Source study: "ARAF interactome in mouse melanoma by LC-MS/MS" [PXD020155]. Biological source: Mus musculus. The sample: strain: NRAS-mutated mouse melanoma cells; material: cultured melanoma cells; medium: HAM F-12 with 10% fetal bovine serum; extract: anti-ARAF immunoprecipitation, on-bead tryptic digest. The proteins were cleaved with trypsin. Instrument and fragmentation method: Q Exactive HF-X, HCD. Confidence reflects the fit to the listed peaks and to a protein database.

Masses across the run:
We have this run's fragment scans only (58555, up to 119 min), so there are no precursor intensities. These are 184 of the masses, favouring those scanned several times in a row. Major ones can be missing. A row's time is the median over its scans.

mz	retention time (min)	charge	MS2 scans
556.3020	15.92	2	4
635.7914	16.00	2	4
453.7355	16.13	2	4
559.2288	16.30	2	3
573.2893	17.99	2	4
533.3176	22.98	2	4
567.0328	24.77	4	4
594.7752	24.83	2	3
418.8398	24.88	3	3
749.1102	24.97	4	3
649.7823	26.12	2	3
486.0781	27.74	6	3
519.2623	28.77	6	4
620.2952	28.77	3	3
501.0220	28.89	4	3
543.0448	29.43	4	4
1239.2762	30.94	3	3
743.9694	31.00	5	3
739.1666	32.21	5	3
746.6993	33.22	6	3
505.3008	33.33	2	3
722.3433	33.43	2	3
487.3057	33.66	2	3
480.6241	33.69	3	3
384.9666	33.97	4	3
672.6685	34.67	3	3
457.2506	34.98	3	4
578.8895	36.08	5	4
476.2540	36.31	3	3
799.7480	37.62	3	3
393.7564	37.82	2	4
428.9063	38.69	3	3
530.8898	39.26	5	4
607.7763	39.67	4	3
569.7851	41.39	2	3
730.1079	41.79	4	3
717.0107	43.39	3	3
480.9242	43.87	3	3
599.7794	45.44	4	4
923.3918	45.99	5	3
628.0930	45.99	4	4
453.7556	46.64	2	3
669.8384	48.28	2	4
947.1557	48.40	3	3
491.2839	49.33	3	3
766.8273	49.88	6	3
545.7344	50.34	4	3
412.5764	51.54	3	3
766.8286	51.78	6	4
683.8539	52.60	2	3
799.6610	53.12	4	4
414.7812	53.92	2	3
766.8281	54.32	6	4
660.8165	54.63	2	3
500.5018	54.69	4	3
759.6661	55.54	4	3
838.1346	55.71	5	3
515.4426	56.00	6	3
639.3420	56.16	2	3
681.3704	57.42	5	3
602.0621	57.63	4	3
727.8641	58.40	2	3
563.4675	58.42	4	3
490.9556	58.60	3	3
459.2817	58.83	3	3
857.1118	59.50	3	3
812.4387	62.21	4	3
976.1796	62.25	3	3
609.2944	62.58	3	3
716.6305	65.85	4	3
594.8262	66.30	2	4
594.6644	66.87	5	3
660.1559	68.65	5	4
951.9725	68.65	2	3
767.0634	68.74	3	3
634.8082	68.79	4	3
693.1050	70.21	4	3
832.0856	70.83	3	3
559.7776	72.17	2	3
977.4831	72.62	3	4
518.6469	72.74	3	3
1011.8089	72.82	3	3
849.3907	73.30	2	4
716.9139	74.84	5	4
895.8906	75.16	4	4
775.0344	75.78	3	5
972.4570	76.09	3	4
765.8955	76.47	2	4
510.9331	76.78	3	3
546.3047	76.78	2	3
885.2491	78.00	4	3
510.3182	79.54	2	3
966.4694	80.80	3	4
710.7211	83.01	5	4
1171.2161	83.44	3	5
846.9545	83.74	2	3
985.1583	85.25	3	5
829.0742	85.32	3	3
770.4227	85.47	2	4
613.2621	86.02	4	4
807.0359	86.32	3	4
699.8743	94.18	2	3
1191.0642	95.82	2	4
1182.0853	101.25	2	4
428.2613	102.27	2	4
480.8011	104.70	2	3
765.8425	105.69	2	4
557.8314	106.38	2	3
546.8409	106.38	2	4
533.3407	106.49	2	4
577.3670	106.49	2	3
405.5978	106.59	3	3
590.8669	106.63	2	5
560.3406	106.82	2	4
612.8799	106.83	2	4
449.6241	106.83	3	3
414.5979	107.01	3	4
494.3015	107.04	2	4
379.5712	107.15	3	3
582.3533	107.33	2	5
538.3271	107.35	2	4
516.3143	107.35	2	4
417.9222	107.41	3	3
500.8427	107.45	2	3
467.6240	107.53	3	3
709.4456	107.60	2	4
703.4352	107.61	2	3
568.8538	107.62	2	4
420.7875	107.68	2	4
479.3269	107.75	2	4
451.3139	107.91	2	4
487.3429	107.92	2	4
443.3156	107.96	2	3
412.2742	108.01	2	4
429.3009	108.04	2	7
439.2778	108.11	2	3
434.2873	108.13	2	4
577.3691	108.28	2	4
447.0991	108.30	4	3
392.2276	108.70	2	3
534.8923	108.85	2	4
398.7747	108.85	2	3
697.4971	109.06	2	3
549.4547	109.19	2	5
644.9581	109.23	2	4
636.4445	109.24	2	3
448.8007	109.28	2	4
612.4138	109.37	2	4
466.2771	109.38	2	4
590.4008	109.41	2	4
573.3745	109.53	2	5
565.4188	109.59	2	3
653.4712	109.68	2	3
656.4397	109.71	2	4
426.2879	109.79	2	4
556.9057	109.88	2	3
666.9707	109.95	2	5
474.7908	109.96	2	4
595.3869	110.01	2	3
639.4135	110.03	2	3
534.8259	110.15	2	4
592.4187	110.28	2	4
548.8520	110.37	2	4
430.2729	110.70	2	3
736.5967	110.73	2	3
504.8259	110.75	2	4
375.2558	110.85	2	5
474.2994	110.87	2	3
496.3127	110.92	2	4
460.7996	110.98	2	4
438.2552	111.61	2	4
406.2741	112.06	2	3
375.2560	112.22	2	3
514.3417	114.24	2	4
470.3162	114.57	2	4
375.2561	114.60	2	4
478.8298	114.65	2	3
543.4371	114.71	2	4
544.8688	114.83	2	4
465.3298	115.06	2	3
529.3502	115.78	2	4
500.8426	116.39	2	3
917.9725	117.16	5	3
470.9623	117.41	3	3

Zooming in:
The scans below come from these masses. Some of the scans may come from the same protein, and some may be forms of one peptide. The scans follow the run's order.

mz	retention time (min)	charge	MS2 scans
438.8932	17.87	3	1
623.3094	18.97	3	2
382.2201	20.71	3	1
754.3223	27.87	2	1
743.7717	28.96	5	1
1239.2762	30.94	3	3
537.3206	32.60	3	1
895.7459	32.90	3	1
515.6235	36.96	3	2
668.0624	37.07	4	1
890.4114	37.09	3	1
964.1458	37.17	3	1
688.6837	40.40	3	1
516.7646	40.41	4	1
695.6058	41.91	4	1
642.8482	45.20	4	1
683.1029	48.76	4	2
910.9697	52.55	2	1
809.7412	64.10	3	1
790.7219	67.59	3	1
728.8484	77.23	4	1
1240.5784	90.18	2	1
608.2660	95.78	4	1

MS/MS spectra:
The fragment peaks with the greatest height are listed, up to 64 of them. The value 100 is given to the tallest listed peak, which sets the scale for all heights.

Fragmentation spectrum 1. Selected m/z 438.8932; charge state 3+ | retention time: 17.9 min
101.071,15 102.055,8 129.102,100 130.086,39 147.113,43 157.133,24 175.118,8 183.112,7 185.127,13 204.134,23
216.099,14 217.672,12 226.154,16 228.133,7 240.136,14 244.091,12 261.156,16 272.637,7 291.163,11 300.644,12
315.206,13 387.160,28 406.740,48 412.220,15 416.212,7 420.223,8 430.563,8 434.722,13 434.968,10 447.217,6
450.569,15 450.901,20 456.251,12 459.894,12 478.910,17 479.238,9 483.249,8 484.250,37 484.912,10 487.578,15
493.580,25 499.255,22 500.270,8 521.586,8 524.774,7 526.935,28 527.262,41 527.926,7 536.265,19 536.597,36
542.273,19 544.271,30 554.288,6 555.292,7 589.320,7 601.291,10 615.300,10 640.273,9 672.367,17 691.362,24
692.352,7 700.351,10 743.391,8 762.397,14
Likeliest peptide: LNESQAPKADNK [near certain]
Labelled peaks: imm Q (101.071); imm E (102.055); y1-H2O (129.102); y1-NH3 (130.086); y1 (147.113); b2 (228.133); y2 (261.156); b8++ (434.722); y4 (447.217); y10++ (544.271); y11++ (601.291); y6 (672.367); y7 (743.391)

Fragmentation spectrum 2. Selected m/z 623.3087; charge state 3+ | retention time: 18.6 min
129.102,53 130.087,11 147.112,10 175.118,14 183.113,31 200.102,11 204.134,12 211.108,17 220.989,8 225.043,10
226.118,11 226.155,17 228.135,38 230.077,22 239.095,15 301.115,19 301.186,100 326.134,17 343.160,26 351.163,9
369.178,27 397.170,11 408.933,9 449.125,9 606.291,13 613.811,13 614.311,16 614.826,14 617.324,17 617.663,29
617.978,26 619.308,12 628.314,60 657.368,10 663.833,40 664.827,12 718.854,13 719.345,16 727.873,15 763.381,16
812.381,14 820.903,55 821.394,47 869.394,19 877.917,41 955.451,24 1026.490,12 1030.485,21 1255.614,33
Likeliest peptide: LNDAQAPKEEDNNKPGK [near certain]
Labelled peaks: y1-H2O (129.102); y1-NH3 (130.087); y1 (147.112); int(AQ) (200.102); y2 (204.134); b2-NH3 (211.108); int(PK) (226.155); b2 (228.135); int(ND) (230.077); int(NDA) (301.115); y3 (301.186); b3-NH3 (326.134); b3 (343.160); b4-NH3 (397.170); y11-H2O++ (619.308); y11++ (628.314); y6 (657.368); y12++ (663.833); y13-H2O++ (718.854); y13-NH3++ (719.345); y13++ (727.873); y14++ (763.381); y15-NH3++ (812.381); y15++ (820.903); y16-NH3++ (869.394); y16++ (877.917); y9 (1030.485); y11 (1255.614)

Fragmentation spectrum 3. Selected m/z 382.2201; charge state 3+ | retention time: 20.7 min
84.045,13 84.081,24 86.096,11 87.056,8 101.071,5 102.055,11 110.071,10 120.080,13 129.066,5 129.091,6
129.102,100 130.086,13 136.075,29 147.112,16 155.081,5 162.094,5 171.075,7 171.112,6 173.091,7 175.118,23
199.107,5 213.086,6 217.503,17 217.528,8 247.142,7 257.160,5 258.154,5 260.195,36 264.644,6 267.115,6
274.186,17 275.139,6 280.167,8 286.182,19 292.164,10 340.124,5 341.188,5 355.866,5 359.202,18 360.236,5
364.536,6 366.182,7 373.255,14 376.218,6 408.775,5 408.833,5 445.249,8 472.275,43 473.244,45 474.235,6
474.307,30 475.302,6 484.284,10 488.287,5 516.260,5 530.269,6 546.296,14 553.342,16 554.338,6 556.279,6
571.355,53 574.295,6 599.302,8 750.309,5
Likeliest peptide: RTTNTPTVVR [near certain]
Labelled peaks: imm N (87.056); y1 (175.118); y2-NH3 (257.160); b2 (258.154); y2 (274.186); y5++ (286.182); b3-H2O (341.188); b3 (359.202); y3 (373.255); precursor-H2O+++ (376.218); a4 (445.249); b4 (473.244); y4 (474.307); a5 (546.296); y5-H2O (553.342); b5-H2O (556.279); y5 (571.355); b5 (574.295)

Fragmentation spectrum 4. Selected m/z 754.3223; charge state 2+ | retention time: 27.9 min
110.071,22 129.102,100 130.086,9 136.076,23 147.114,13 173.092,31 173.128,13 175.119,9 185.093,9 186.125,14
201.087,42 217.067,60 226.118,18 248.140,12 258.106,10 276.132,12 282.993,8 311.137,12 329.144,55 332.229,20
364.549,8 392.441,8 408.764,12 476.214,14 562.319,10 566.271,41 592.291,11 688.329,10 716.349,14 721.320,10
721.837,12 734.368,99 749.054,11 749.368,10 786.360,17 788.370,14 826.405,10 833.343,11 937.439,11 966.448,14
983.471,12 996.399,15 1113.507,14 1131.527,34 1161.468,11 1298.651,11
Likeliest peptide: none found

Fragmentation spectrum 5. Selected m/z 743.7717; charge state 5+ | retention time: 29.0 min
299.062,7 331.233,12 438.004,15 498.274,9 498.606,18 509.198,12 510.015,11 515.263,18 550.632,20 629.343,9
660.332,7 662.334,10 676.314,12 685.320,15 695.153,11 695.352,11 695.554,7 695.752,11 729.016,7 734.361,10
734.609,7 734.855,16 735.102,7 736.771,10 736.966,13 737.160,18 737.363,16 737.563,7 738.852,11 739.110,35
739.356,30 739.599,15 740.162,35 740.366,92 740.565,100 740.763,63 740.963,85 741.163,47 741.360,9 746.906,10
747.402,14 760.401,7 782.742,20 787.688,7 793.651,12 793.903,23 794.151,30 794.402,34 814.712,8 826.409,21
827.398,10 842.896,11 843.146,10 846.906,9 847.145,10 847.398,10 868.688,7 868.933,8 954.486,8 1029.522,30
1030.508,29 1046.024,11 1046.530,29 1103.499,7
Likeliest peptide: EDGNKPGKEDGNKPGKEDGNGVHVVKPGDTVNDIAK [toss-up]
Labelled peaks: y3 (331.233); y14+++ (498.274); y10++ (515.263); b13-H2O++ (676.314); b13++ (685.320); precursor-H2O^5 (740.162); precursor-NH3^5 (740.366); precursor-NH3^5 isotope (740.565); precursor-NH3^5 2nd isotope (740.763); precursor-NH3^5 3rd isotope (740.963); y14++ (746.906); y14++ isotope (747.402); y23+++ (782.742); b8 (826.409); y10 (1029.522); b22-NH3++ (1103.499)

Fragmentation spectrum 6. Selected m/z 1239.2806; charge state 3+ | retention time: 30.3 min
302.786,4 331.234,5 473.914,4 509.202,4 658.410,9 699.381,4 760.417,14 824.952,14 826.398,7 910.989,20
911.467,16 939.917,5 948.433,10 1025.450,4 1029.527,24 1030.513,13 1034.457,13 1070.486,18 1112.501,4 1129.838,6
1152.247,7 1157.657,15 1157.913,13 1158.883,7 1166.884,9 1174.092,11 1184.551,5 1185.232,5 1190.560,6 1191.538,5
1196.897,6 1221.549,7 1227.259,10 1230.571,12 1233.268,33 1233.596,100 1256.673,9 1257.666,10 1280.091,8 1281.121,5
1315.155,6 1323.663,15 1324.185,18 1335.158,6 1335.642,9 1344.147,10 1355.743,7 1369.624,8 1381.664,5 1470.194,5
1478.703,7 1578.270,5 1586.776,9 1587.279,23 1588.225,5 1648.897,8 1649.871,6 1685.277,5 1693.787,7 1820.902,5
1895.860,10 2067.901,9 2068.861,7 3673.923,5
Likeliest peptide: EDGNKPGKEDGNKPGKEDGN[+0.9840]GVHVVKPGDTVNDIAK [very likely]
Labelled peaks: y3 (331.234); y7 (760.417); y16++ (824.952); b8 (826.398); y18++ (910.989); b18-NH3++ (939.917); b18++ (948.433); b20-H2O++ (1025.450); y10 (1029.527); b20++ (1034.457); b10 (1070.486); b22++ (1112.501); y34+++ (1157.913); y23++ (1174.092); b24-H2O++ (1221.549); b24++ (1230.571); precursor-H2O+++ (1233.268); precursor-NH3+++ (1233.596); y12 (1256.673); y12 isotope (1257.666); b25++ (1280.091); y26-NH3++ (1315.155); y26++ (1323.663); b26-H2O++ (1335.158); b26-NH3++ (1335.642); b26++ (1344.147); y13 (1355.743); b13 (1369.624); b29-NH3++ (1470.194); b29++ (1478.703); y31-NH3++ (1578.270); y31++ (1586.776); y31++ isotope (1587.279); y16 (1648.897); y18 (1820.902); b18 (1895.860); b20 (2067.901)

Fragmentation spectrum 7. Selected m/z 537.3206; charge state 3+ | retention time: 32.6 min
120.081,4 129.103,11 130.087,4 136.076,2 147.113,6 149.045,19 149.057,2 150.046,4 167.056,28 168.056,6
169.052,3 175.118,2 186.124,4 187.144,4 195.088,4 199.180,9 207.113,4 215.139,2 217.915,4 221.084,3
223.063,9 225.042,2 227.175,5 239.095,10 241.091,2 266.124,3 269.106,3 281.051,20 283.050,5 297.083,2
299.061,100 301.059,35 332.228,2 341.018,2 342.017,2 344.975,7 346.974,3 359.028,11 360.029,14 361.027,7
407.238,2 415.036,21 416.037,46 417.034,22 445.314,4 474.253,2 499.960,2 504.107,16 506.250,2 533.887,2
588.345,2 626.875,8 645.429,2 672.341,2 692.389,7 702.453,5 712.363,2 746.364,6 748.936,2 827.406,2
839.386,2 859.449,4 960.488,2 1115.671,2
Likeliest peptide: LLMHGKEVGSIIGKK [very likely]
Labelled peaks: y1-H2O (129.103); y1-NH3 (130.087); y1 (147.113); a2 (199.180); b2 (227.175); y3 (332.228); y4 (445.314); b9-H2O++ (474.253); y12++ (626.875); y6 (645.429); y13++ (692.389); y7 (702.453); y14++ (748.936); y11 (1115.671)

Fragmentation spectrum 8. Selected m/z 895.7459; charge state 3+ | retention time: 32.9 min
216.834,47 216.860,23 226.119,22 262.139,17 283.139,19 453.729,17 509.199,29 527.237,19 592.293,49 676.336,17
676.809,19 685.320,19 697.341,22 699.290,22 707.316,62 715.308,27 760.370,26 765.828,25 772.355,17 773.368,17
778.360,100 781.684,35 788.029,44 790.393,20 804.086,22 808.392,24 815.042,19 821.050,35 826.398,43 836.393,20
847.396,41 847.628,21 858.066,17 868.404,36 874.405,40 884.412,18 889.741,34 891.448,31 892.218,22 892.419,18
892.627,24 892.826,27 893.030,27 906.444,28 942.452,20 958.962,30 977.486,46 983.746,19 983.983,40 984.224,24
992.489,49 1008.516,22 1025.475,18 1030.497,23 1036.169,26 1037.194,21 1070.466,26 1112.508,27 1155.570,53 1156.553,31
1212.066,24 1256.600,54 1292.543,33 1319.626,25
Likeliest peptide: DM[+15.9949]PTGRQPETYHTYTTNTPTTTR [very likely]
Labelled peaks: y12++ (697.341); b12++ (715.308); b13++ (765.828); y7-NH3 (773.368); y7 (790.393); y8-NH3 (874.405); precursor-H2O+++ (889.741); y8 (891.448); y16++ (942.452); y9 (992.489); y10 (1155.570); y21++ (1212.066); y11 (1256.600); b11 (1292.543)

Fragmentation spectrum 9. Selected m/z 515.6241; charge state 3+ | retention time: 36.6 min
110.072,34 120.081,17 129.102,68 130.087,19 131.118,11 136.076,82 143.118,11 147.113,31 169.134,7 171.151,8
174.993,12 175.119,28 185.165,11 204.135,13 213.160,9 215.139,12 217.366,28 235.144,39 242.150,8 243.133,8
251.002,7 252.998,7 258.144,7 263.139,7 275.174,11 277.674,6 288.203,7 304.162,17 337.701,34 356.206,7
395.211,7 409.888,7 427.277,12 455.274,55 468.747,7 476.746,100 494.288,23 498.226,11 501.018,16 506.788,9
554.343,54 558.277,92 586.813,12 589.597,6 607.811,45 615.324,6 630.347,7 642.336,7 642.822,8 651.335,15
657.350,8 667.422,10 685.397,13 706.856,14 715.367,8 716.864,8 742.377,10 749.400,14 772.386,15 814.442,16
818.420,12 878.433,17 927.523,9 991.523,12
Likeliest peptide: RAAGVVLEM[+15.9949]IREGK [near certain]
Labelled peaks: y1-H2O (129.102); y1-NH3 (130.087); y1 (147.113); y2 (204.135); b6++ (277.674); b4 (356.206); a5 (427.277); b5 (455.274); precursor-CH4SO+++ (494.288); b6 (554.343); y10-NH3++ (586.813); y11-NH3++ (615.324); b7 (667.422); y6-CH4SO (685.397); y6 (749.400); y7-CH4SO (814.442); y7 (878.433); y8-CH4SO (927.523); y8 (991.523)

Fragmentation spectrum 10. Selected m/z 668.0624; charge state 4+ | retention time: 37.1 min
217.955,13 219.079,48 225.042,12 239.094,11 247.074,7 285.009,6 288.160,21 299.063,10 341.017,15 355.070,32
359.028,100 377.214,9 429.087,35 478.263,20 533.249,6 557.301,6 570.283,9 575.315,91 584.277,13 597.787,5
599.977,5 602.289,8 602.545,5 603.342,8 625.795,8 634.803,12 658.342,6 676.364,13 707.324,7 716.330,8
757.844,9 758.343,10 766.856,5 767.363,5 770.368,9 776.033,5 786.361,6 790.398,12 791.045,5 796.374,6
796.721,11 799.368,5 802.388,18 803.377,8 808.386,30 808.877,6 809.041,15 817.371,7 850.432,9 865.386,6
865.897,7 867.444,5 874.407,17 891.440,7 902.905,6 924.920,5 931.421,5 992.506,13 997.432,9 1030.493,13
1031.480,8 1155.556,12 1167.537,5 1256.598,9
Against scan 8, this peptide measures about 16.00 Da lighter. Recurring here: scan 8's y7, y8, y9, y10 and y11. Shifted by that mass, divided by the ion's charge: that scan's b12++ to 707.324, b13++ to 757.844.
Likeliest peptide: DMPTGRQPETYHTYTTNTPTTTR [near certain]
Labelled peaks: a2 (219.079); b2 (247.074); y5++ (288.160); y3 (377.214); y4 (478.263); y5-H2O (557.301); y5 (575.315); y6-H2O (658.342); y6 (676.364); b12++ (707.324); b13++ (757.844); b13++ isotope (758.343); y13-NH3++ (770.368); y20+++ (776.033); b7 (786.361); y7 (790.398); y21+++ (808.386); b8-H2O (865.386); y8 (891.440); b16-H2O++ (931.421); y9 (992.506); b17++ (997.432); y10 (1155.556); y11 (1256.598)

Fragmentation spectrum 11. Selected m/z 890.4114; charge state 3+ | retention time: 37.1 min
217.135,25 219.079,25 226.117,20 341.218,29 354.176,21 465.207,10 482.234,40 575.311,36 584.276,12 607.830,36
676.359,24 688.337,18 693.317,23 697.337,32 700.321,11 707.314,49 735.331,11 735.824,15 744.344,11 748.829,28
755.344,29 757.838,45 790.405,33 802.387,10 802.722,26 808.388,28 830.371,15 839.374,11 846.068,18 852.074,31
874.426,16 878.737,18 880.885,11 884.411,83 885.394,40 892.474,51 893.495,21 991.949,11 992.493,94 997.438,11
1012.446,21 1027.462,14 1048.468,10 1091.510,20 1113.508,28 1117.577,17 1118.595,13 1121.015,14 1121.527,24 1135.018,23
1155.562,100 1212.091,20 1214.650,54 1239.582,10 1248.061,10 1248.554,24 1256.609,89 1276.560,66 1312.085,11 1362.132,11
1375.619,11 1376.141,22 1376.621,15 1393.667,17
The same neutral mass as scan 10, at another charge and at about the same time. The peaks in common include that scan's b17++, y5, y6, y7, y9, y10, y11 and y21+++.
Likeliest peptide: DMPTGRQPETYHTYTTNTPTTTR [near certain]
Labelled peaks: a2 (219.079); int(QP) (226.117); y5 (575.311); y6 (676.359); y12-H2O++ (688.337); y12++ (697.337); b12++ (707.314); b13-H2O++ (748.829); b13++ (757.838); y7 (790.405); y21+++ (808.388); b14-H2O++ (830.371); b14++ (839.374); y22+++ (852.074); y8-NH3 (874.426); b15-H2O++ (880.885); precursor-H2O+++ (884.411); y15-NH3++ (885.394); y9 (992.493); b17++ (997.438); b9 (1012.446); b10 (1113.508); y10 (1155.562); y21++ (1212.091); y11-NH3 (1239.582); b22++ (1248.061); b22++ isotope (1248.554); y11 (1256.609); b11 (1276.560); y12 (1393.667)

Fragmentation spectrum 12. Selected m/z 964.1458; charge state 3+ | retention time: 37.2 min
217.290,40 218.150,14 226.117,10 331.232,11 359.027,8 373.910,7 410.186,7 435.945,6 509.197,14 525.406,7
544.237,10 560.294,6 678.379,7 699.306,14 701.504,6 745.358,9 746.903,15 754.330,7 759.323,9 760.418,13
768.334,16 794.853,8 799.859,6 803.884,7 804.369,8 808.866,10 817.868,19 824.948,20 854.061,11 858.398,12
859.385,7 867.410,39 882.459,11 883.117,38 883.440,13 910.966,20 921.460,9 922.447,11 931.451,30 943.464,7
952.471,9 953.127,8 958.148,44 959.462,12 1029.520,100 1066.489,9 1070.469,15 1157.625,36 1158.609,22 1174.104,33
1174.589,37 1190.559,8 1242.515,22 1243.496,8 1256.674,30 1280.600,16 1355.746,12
Relative to scan 6, this peptide measures about 825.40 Da lighter. Shared peaks include that scan's b10, y3, y7, y10, y12, y13, y16++ and y23++. Shifted by that mass, divided by the ion's charge: scan 6's b20 to 1242.515 (b12 here), b24++ to 817.868 (b16++ here), b26++ to 931.451 (b18++ here), y26++ to 910.966 (y18++ here).
Likeliest peptide: EDGNKPGKEDGN[+0.9840]GVHVVKPGDTVNDIAK [very likely]
Labelled peaks: y2 (218.150); y3 (331.232); b5 (544.237); y5 (560.294); y13++ (678.379); y14++ (746.903); b15-H2O++ (759.323); y7 (760.418); b15++ (768.334); b16-H2O++ (808.866); b16++ (817.868); y16++ (824.948); b17-H2O++ (858.398); b17++ (867.410); y17++ (882.459); y18++ (910.966); b18-H2O++ (922.447); b18++ (931.451); precursor-H2O+++ (958.148); y10 (1029.520); b10 (1070.469); y11 (1157.625); y23++ (1174.104); b12 (1242.515); y12 (1256.674); b25++ (1280.600); y13 (1355.746)

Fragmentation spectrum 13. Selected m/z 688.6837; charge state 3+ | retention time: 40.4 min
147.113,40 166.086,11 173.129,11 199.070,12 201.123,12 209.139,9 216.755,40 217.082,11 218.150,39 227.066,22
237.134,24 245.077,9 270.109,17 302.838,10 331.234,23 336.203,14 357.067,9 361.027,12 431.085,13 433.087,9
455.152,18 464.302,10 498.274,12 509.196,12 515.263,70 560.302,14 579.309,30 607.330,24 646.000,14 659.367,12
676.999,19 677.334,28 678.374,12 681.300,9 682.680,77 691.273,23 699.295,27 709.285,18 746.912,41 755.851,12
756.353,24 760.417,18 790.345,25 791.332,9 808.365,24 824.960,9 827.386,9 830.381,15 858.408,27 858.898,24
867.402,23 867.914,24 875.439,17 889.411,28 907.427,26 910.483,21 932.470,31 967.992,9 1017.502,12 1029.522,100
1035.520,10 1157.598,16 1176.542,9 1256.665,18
Compared with scan 12, the neutral mass is about 826.39 Da lighter. The peaks in common include that scan's y3, y5, y7, y10, y12, y13++, y14++ and y16++. Moved by the same mass, divided by the ion's charge: that scan's b25++ to 867.402 (b17++ here).
Likeliest peptide: EDGNGVHVVKPGDTVNDIAK [near certain]
Labelled peaks: y1 (147.113); y2-NH3 (201.123); int(VH-CO) (209.139); a2 (217.082); y2 (218.150); b2-H2O (227.066); int(VH) (237.134); b2 (245.077); int(PGD) (270.109); y3 (331.234); int(VHV) (336.203); b5-H2O (455.152); y10++ (515.263); y5 (560.302); y11++ (579.309); y18+++ (607.330); y6 (659.367); y13++ (678.374); precursor-H2O+++ (682.680); b7-H2O (691.273); b7 (709.285); y14++ (746.912); y7 (760.417); b8-H2O (790.345); b8-NH3 (791.332); b8 (808.365); y16++ (824.960); y8-NH3 (858.408); b17-NH3++ (858.898); b17++ (867.402); y8 (875.439); b9-H2O (889.411); b9 (907.427); y18++ (910.483); y9 (932.470); y19++ (967.992); b10-H2O (1017.502); y10 (1029.522); b10 (1035.520); y11 (1157.598); y12 (1256.665)

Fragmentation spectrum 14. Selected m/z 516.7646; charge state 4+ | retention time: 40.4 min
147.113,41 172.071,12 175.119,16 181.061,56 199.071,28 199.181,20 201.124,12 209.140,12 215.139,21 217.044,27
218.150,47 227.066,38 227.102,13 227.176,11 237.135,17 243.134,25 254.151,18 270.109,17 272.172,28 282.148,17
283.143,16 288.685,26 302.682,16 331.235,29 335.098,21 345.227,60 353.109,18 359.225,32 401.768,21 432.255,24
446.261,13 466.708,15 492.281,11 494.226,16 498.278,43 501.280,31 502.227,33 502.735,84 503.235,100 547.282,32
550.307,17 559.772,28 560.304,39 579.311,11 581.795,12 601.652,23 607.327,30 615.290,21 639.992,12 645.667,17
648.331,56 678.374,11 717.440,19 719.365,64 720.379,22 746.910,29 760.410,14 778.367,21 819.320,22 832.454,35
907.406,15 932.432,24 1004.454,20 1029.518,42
The same neutral mass as scan 13, in a different charge state and at about the same time. Shared peaks include that scan's y1, y2, y3, y5, y10, y11++, y14++ and y18+++.
Likeliest peptide: EDGNGVHVVKPGDTVNDIAK [near certain]
Labelled peaks: y1 (147.113); y2-NH3 (201.124); y2 (218.150); b2-H2O (227.066); int(PGD) (270.109); y3 (331.235); y4 (446.261); y14+++ (498.278); y16+++ (550.307); y5 (560.304); y11++ (579.311); y18+++ (607.327); y19+++ (645.667); y14++ (746.910); y10 (1029.518)
Probable second peptide in the scan: HGKAPILIATDVASR, 3+, precursor 516.97. Ions: y1 (175.119); y4 (432.255); y5 (547.282); y6 (648.331); b7 (717.440); y7 (719.365); y8 (832.454)

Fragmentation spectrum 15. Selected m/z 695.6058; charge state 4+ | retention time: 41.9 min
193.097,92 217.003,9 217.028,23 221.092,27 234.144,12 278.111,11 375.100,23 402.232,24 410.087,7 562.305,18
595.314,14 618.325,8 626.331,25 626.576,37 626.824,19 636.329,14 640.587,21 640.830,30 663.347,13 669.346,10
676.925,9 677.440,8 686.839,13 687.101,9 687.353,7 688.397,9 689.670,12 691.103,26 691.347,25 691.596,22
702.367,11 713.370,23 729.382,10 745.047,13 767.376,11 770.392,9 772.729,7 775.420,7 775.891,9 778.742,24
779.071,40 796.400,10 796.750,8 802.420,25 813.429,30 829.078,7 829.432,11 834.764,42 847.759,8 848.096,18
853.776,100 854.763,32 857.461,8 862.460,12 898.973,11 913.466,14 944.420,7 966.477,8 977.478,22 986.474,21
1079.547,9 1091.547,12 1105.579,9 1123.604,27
Likeliest peptide: GYGPATQVRWLQETSKDSSGTKPASK [near certain]
Labelled peaks: a2 (193.097); b2 (221.092); y2 (234.144); b3 (278.111); y4 (402.232); y23++++ (626.331); y23++++ isotope (626.576); y23++++ 2nd isotope (626.824); y18+++ (669.346); y7 (688.397); precursor-H2O++++ (691.103); precursor-NH3++++ (691.347); precursor-NH3++++ isotope (691.596); y19+++ (702.367); y20+++ (745.047); y15-NH3++ (767.376); y8 (775.420); y15++ (775.891); y21+++ (778.742); y21+++ isotope (779.071); y22+++ (802.420); y23+++ (834.764); y24+++ (853.776); y9 (862.460); y10 (977.478); y11 (1105.579)

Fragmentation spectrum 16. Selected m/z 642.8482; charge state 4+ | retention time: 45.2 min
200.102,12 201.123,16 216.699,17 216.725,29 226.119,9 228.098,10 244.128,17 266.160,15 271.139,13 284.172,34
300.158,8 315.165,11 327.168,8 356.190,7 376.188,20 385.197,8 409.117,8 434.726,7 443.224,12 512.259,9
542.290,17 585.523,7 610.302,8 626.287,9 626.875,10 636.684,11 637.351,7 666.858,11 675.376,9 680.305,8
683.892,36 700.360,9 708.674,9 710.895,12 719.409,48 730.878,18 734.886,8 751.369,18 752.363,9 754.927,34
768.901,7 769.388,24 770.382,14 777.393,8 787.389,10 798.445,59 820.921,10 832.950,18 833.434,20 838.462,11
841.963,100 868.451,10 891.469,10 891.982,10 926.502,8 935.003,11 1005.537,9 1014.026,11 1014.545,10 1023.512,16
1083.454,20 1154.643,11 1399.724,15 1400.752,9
Likeliest peptide: TAAAQVGTSVSSAANTSTRPIITVHK [near certain]
Labelled peaks: int(AQ) (200.102); int(TV) (201.123); b3-H2O (226.119); b3 (244.128); y2-H2O (266.160); int(AAQ) (271.139); y2 (284.172); b4 (315.165); int(AQVG) (356.190); b5 (443.224); b6 (542.290); y11++ (626.875); y12-NH3++ (675.376); y12++ (683.892); b8 (700.360); y13-NH3++ (710.895); y13++ (719.409); y14++ (754.927); b9-H2O (769.388); b9 (787.389); y15++ (798.445); y16-H2O++ (832.950); y16++ (841.963); b10-H2O (868.451); y18-NH3++ (926.502); y18++ (935.003); y20-NH3++ (1005.537)

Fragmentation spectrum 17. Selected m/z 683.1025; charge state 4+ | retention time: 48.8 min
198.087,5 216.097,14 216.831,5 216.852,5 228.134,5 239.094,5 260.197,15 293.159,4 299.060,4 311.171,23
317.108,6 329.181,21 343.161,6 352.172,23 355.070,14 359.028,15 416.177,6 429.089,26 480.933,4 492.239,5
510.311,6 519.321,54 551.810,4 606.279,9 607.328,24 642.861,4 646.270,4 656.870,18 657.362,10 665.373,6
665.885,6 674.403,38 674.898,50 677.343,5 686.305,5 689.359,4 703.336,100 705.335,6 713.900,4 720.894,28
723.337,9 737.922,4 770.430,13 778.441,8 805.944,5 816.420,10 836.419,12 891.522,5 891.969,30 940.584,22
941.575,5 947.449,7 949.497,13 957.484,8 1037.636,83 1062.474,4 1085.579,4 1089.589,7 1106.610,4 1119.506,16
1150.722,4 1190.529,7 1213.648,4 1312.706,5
Likeliest peptide: IKEIRESTGAQVQVAGDMLPNSTER [near certain]
Labelled peaks: int(VAG) (228.134); y6-H2O++ (343.161); y6++ (352.172); b13+++ (480.933); y4 (492.239); y5 (606.279); b11++ (607.328); b12++ (656.870); y6-NH3 (686.305); y6 (703.336); b13++ (720.894); b14++ (770.430); b15++ (805.944); y7 (816.420); b17++ (891.969); y8 (947.449); b18++ (957.484); y9 (1062.474); b10 (1085.579); y10 (1119.506); y11 (1190.529); b11 (1213.648); b12 (1312.706)

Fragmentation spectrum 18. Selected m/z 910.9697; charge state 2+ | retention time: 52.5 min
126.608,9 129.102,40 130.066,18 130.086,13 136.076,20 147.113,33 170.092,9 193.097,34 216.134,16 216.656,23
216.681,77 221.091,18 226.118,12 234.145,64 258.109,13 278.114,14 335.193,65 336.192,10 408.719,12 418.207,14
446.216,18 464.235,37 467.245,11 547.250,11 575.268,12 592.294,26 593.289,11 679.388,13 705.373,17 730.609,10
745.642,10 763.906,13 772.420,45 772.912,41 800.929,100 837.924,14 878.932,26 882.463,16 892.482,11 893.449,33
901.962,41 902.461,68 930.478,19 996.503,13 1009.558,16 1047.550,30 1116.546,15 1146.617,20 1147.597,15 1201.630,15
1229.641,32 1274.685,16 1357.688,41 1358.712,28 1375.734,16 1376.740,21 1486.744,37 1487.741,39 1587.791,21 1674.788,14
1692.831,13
Relative to scan 15, the neutral mass is about 958.47 Da lighter. The peaks in common include scan 15's b2, b3 and y2. Shifted by that mass: scan 15's y11 to 147.113 (y1 here).
Likeliest peptide: GYGPATQVRWLQETSK [near certain]
Labelled peaks: y1-H2O (129.102); y1-NH3 (130.086); imm Y (136.076); y1 (147.113); a2 (193.097); y2-H2O (216.134); b2 (221.091); int(GPA) (226.118); y2 (234.145); int(QE) (258.109); b3 (278.114); y3 (335.193); y4 (464.235); b6 (547.250); y5-NH3 (575.268); y5 (592.294); y6 (705.373); y13-NH3++ (763.906); y13++ (772.420); y14++ (800.929); b15++ (837.924); y15++ (882.463); precursor-H2O++ (901.962); precursor-NH3++ (902.461); b9 (930.478); y8 (1047.550); b10 (1116.546); y9 (1146.617); b11 (1229.641); y10 (1274.685); b12 (1357.688); y11-NH3 (1358.712); y11 (1375.734); y11 isotope (1376.740); b13 (1486.744); b13 isotope (1487.741); b14 (1587.791)

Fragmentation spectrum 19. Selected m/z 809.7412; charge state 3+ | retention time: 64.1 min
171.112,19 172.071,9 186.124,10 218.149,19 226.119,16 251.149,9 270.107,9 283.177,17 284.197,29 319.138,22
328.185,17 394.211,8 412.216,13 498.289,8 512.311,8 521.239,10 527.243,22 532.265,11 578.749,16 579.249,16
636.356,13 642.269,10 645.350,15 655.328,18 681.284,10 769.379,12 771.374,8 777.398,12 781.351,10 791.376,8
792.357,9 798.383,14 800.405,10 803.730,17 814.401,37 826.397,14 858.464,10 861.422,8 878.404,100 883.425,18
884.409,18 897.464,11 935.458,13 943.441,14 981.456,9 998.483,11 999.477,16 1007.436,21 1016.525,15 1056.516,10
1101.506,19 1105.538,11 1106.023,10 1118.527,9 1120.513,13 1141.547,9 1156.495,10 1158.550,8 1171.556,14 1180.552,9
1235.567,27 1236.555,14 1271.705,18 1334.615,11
Likeliest peptide: NGFIQSLKDDPSVSKEILAEAK + a calcium ion in place of two protons (+37.947 Da) (site open) [toss-up]
Labelled peaks: b2 (172.071); y2 (218.149); b3 (319.138); b9++ (521.239); b10++ (578.749); b10++ isotope (579.249); y12++ (636.356); precursor-H2O+++ (803.730); y18++ (998.483); b20++ (1105.538); b10 (1156.495); y12 (1271.705)

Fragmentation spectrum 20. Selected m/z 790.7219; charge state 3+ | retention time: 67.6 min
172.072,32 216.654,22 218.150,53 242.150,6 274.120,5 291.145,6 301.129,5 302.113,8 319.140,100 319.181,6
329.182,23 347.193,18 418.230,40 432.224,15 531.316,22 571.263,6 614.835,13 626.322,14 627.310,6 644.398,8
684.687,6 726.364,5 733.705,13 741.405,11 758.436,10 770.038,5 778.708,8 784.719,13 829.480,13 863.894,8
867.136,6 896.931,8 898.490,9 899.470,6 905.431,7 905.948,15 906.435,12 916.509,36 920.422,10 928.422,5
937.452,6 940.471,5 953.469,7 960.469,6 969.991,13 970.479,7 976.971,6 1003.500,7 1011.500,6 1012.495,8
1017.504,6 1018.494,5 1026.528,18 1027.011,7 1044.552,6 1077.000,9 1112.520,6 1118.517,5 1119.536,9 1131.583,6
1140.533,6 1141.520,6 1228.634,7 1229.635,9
Likeliest peptide: NGFIQSLKDDPSQSANLLAEAK + an aluminium ion in place of three protons (+23.958 Da) (site open) [very likely]
Labelled peaks: b2 (172.072); y2 (218.150); int(IQ) (242.150); a3 (291.145); b3-H2O (301.129); b3-NH3 (302.113); b3 (319.140); y3-H2O (329.182); y3 (347.193); y4 (418.230); b4 (432.224); y5 (531.316); y12++ (614.835); y6 (644.398); y20+++ (733.705); y7-NH3 (741.405); y7 (758.436); precursor-H2O+++ (784.719); y8 (829.480); b16++ (863.894); y17-H2O++ (896.931); y9-H2O (898.490); y9-NH3 (899.470); y17++ (905.948); y9 (916.509); b17++ (920.422); b18++ (976.971); b19-H2O++ (1003.500); b19++ (1012.495); y19-H2O++ (1017.504); y19++ (1026.528); y10 (1044.552); b20++ (1077.000); b21++ (1112.520); y21-H2O++ (1119.536); y11 (1131.583); y12 (1228.634); y12 isotope (1229.635)

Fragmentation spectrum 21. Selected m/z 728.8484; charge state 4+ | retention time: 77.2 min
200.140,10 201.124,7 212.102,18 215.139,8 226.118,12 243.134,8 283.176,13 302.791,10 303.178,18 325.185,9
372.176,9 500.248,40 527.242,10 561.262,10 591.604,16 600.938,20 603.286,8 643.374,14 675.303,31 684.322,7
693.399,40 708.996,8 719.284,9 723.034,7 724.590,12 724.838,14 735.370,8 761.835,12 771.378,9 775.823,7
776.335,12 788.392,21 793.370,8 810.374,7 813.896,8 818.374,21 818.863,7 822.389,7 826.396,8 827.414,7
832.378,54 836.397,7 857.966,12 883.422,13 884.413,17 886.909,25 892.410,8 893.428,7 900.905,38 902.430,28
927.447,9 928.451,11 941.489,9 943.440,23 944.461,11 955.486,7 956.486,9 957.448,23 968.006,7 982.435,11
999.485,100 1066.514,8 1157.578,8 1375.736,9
Likeliest peptide: FNKEQQNAFYEILHLPNLNEEQR with a potassium ion in place of a proton (+37.956 Da) (unlocalised) [very likely]
Labelled peaks: int(PN) (212.102); int(EI-CO) (215.139); int(EI) (243.134); y2 (303.178); int(LPN) (325.185); y8++ (500.248); y4 (561.262); b14+++ (600.938); y5 (675.303); b17+++ (708.996); b11++ (719.284); precursor-NH3++++ (724.590); precursor-NH3++++ isotope (724.838); y6-NH3 (771.378); b12++ (775.823); y6 (788.392); b13++ (832.378); y21+++ (884.413); b14-NH3++ (892.410); b14++ (900.905); y7 (902.430); b15++ (957.448); y8 (999.485)

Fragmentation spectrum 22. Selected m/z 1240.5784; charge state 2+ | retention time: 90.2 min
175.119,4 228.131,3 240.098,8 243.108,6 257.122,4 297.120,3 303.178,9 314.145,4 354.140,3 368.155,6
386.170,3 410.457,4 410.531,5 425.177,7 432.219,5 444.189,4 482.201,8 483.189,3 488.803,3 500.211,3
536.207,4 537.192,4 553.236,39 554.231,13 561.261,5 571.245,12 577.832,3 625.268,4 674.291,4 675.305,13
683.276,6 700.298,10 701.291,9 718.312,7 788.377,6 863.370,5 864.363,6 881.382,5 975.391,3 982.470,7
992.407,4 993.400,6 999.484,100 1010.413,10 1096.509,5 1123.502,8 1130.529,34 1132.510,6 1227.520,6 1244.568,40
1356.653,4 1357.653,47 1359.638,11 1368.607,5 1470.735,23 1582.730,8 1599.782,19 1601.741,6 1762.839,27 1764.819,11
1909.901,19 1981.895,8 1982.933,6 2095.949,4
Likeliest peptide: EQQNAFYEILNMPNLNEEQR [near certain]
Labelled peaks: y1 (175.119); b2-H2O (240.098); int(QN) (243.108); int(QQ) (257.122); y2 (303.178); int(QNA) (314.145); b3-H2O (368.155); b3 (386.170); y3 (432.219); b4-H2O (482.201); b4-NH3 (483.189); b4 (500.211); b5-H2O (553.236); y4 (561.261); b5 (571.245); y5 (675.305); b6-H2O (700.298); b6-NH3 (701.291); b6 (718.312); y6 (788.377); b7-H2O (863.370); b7-NH3 (864.363); b7 (881.382); y8-NH3 (982.470); b8-H2O (992.407); b8-NH3 (993.400); y8 (999.484); b8 (1010.413); b9 (1123.502); y9 (1130.529); y10 (1244.568); y11 (1357.653); y12 (1470.735); y13-NH3 (1582.730); y13 (1599.782); y14 (1762.839); y15 (1909.901)

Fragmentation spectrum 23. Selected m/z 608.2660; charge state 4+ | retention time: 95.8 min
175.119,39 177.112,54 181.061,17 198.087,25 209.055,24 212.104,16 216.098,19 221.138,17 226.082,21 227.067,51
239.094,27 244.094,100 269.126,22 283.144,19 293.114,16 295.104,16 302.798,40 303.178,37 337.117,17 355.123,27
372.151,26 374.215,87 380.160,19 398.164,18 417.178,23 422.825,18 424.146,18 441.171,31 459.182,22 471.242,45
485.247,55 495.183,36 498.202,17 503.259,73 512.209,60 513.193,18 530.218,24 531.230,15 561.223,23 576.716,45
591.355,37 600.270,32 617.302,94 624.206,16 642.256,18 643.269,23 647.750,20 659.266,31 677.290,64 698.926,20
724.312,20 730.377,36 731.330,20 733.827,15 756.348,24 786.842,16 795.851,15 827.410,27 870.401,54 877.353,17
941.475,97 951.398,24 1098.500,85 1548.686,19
Likeliest peptide: none found

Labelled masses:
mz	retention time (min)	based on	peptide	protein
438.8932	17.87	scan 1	LNESQAPKADNK	spa of Staphylococcus aureus, a contaminant
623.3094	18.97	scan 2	LNDAQAPKEEDNNKPGK	spa of Staphylococcus aureus, a contaminant
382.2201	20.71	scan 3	RTTNTPTVVR	Hcfc1
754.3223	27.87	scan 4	unknown	-
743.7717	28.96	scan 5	EDGNKPGKEDGNKPGKEDGNGVHVVKPGDTVNDIAK (uncertain)	spa of Staphylococcus aureus, a contaminant, if the peptide is right
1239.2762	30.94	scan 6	EDGNKPGKEDGNKPGKEDGN[+0.9840]GVHVVKPGDTVNDIAK	spa of Staphylococcus aureus, a contaminant
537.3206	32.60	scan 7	LLMHGKEVGSIIGKK	Pcbp1 (or a close relative)
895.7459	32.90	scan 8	DM[+15.9949]PTGRQPETYHTYTTNTPTTTR	Hcfc1
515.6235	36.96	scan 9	RAAGVVLEM[+15.9949]IREGK	Ruvbl2
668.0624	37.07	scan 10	DMPTGRQPETYHTYTTNTPTTTR	Hcfc1
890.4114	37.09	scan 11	DMPTGRQPETYHTYTTNTPTTTR	Hcfc1
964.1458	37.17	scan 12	EDGNKPGKEDGN[+0.9840]GVHVVKPGDTVNDIAK	spa of Staphylococcus aureus, a contaminant
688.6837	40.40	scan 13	EDGNGVHVVKPGDTVNDIAK	spa of Staphylococcus aureus, a contaminant
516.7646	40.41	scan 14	EDGNGVHVVKPGDTVNDIAK	spa of Staphylococcus aureus, a contaminant
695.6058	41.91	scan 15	GYGPATQVRWLQETSKDSSGTKPASK	Hcfc1
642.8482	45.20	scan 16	TAAAQVGTSVSSAANTSTRPIITVHK	Hcfc1
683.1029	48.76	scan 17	IKEIRESTGAQVQVAGDMLPNSTER	Pcbp1 (or a close relative)
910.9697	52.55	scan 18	GYGPATQVRWLQETSK	Hcfc1
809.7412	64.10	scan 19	NGFIQSLKDDPSVSKEILAEAK with a calcium ion in place of two protons (+37.947 Da); the site is not settled (only a guess)	spa of Staphylococcus aureus, a contaminant, if the peptide is right
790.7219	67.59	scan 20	NGFIQSLKDDPSQSANLLAEAK with an aluminium ion in place of three protons (+23.958 Da); the site is not settled	spa of Staphylococcus aureus, a contaminant
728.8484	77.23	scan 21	FNKEQQNAFYEILHLPNLNEEQR with a potassium ion in place of a proton (+37.956 Da) (unlocalised)	spa of Staphylococcus aureus, a contaminant
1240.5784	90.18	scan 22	EQQNAFYEILNMPNLNEEQR	spa of Staphylococcus aureus, a contaminant
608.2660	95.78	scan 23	unknown	-

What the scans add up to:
- Scans 1, 2, 6, 12, 13, 14, 20, 21 and 22: 8 peptides of Immunoglobulin G-binding protein A (spa, P38507, Staphylococcus aureus), a common contaminant. These scans cover residues 161-202, 204-238, 320-336 and 393-428 of its 508 residues. Scans 5 and 19 may belong here too.
- Scans 3, 8, 10, 11, 15, 16 and 18: 5 peptides of Host cell factor 1 (Hcfc1, Q61191). These scans cover residues 612-637, 1137-1146, 1226-1248 and 2000-2025 of its 2045 residues.
- Scans 7 and 17: 2 peptides of Poly(rC)-binding protein 1 (Pcbp1, P60335). These scans cover residues 18-32 and 120-144 of its 356 residues. Each could also come from a close relative.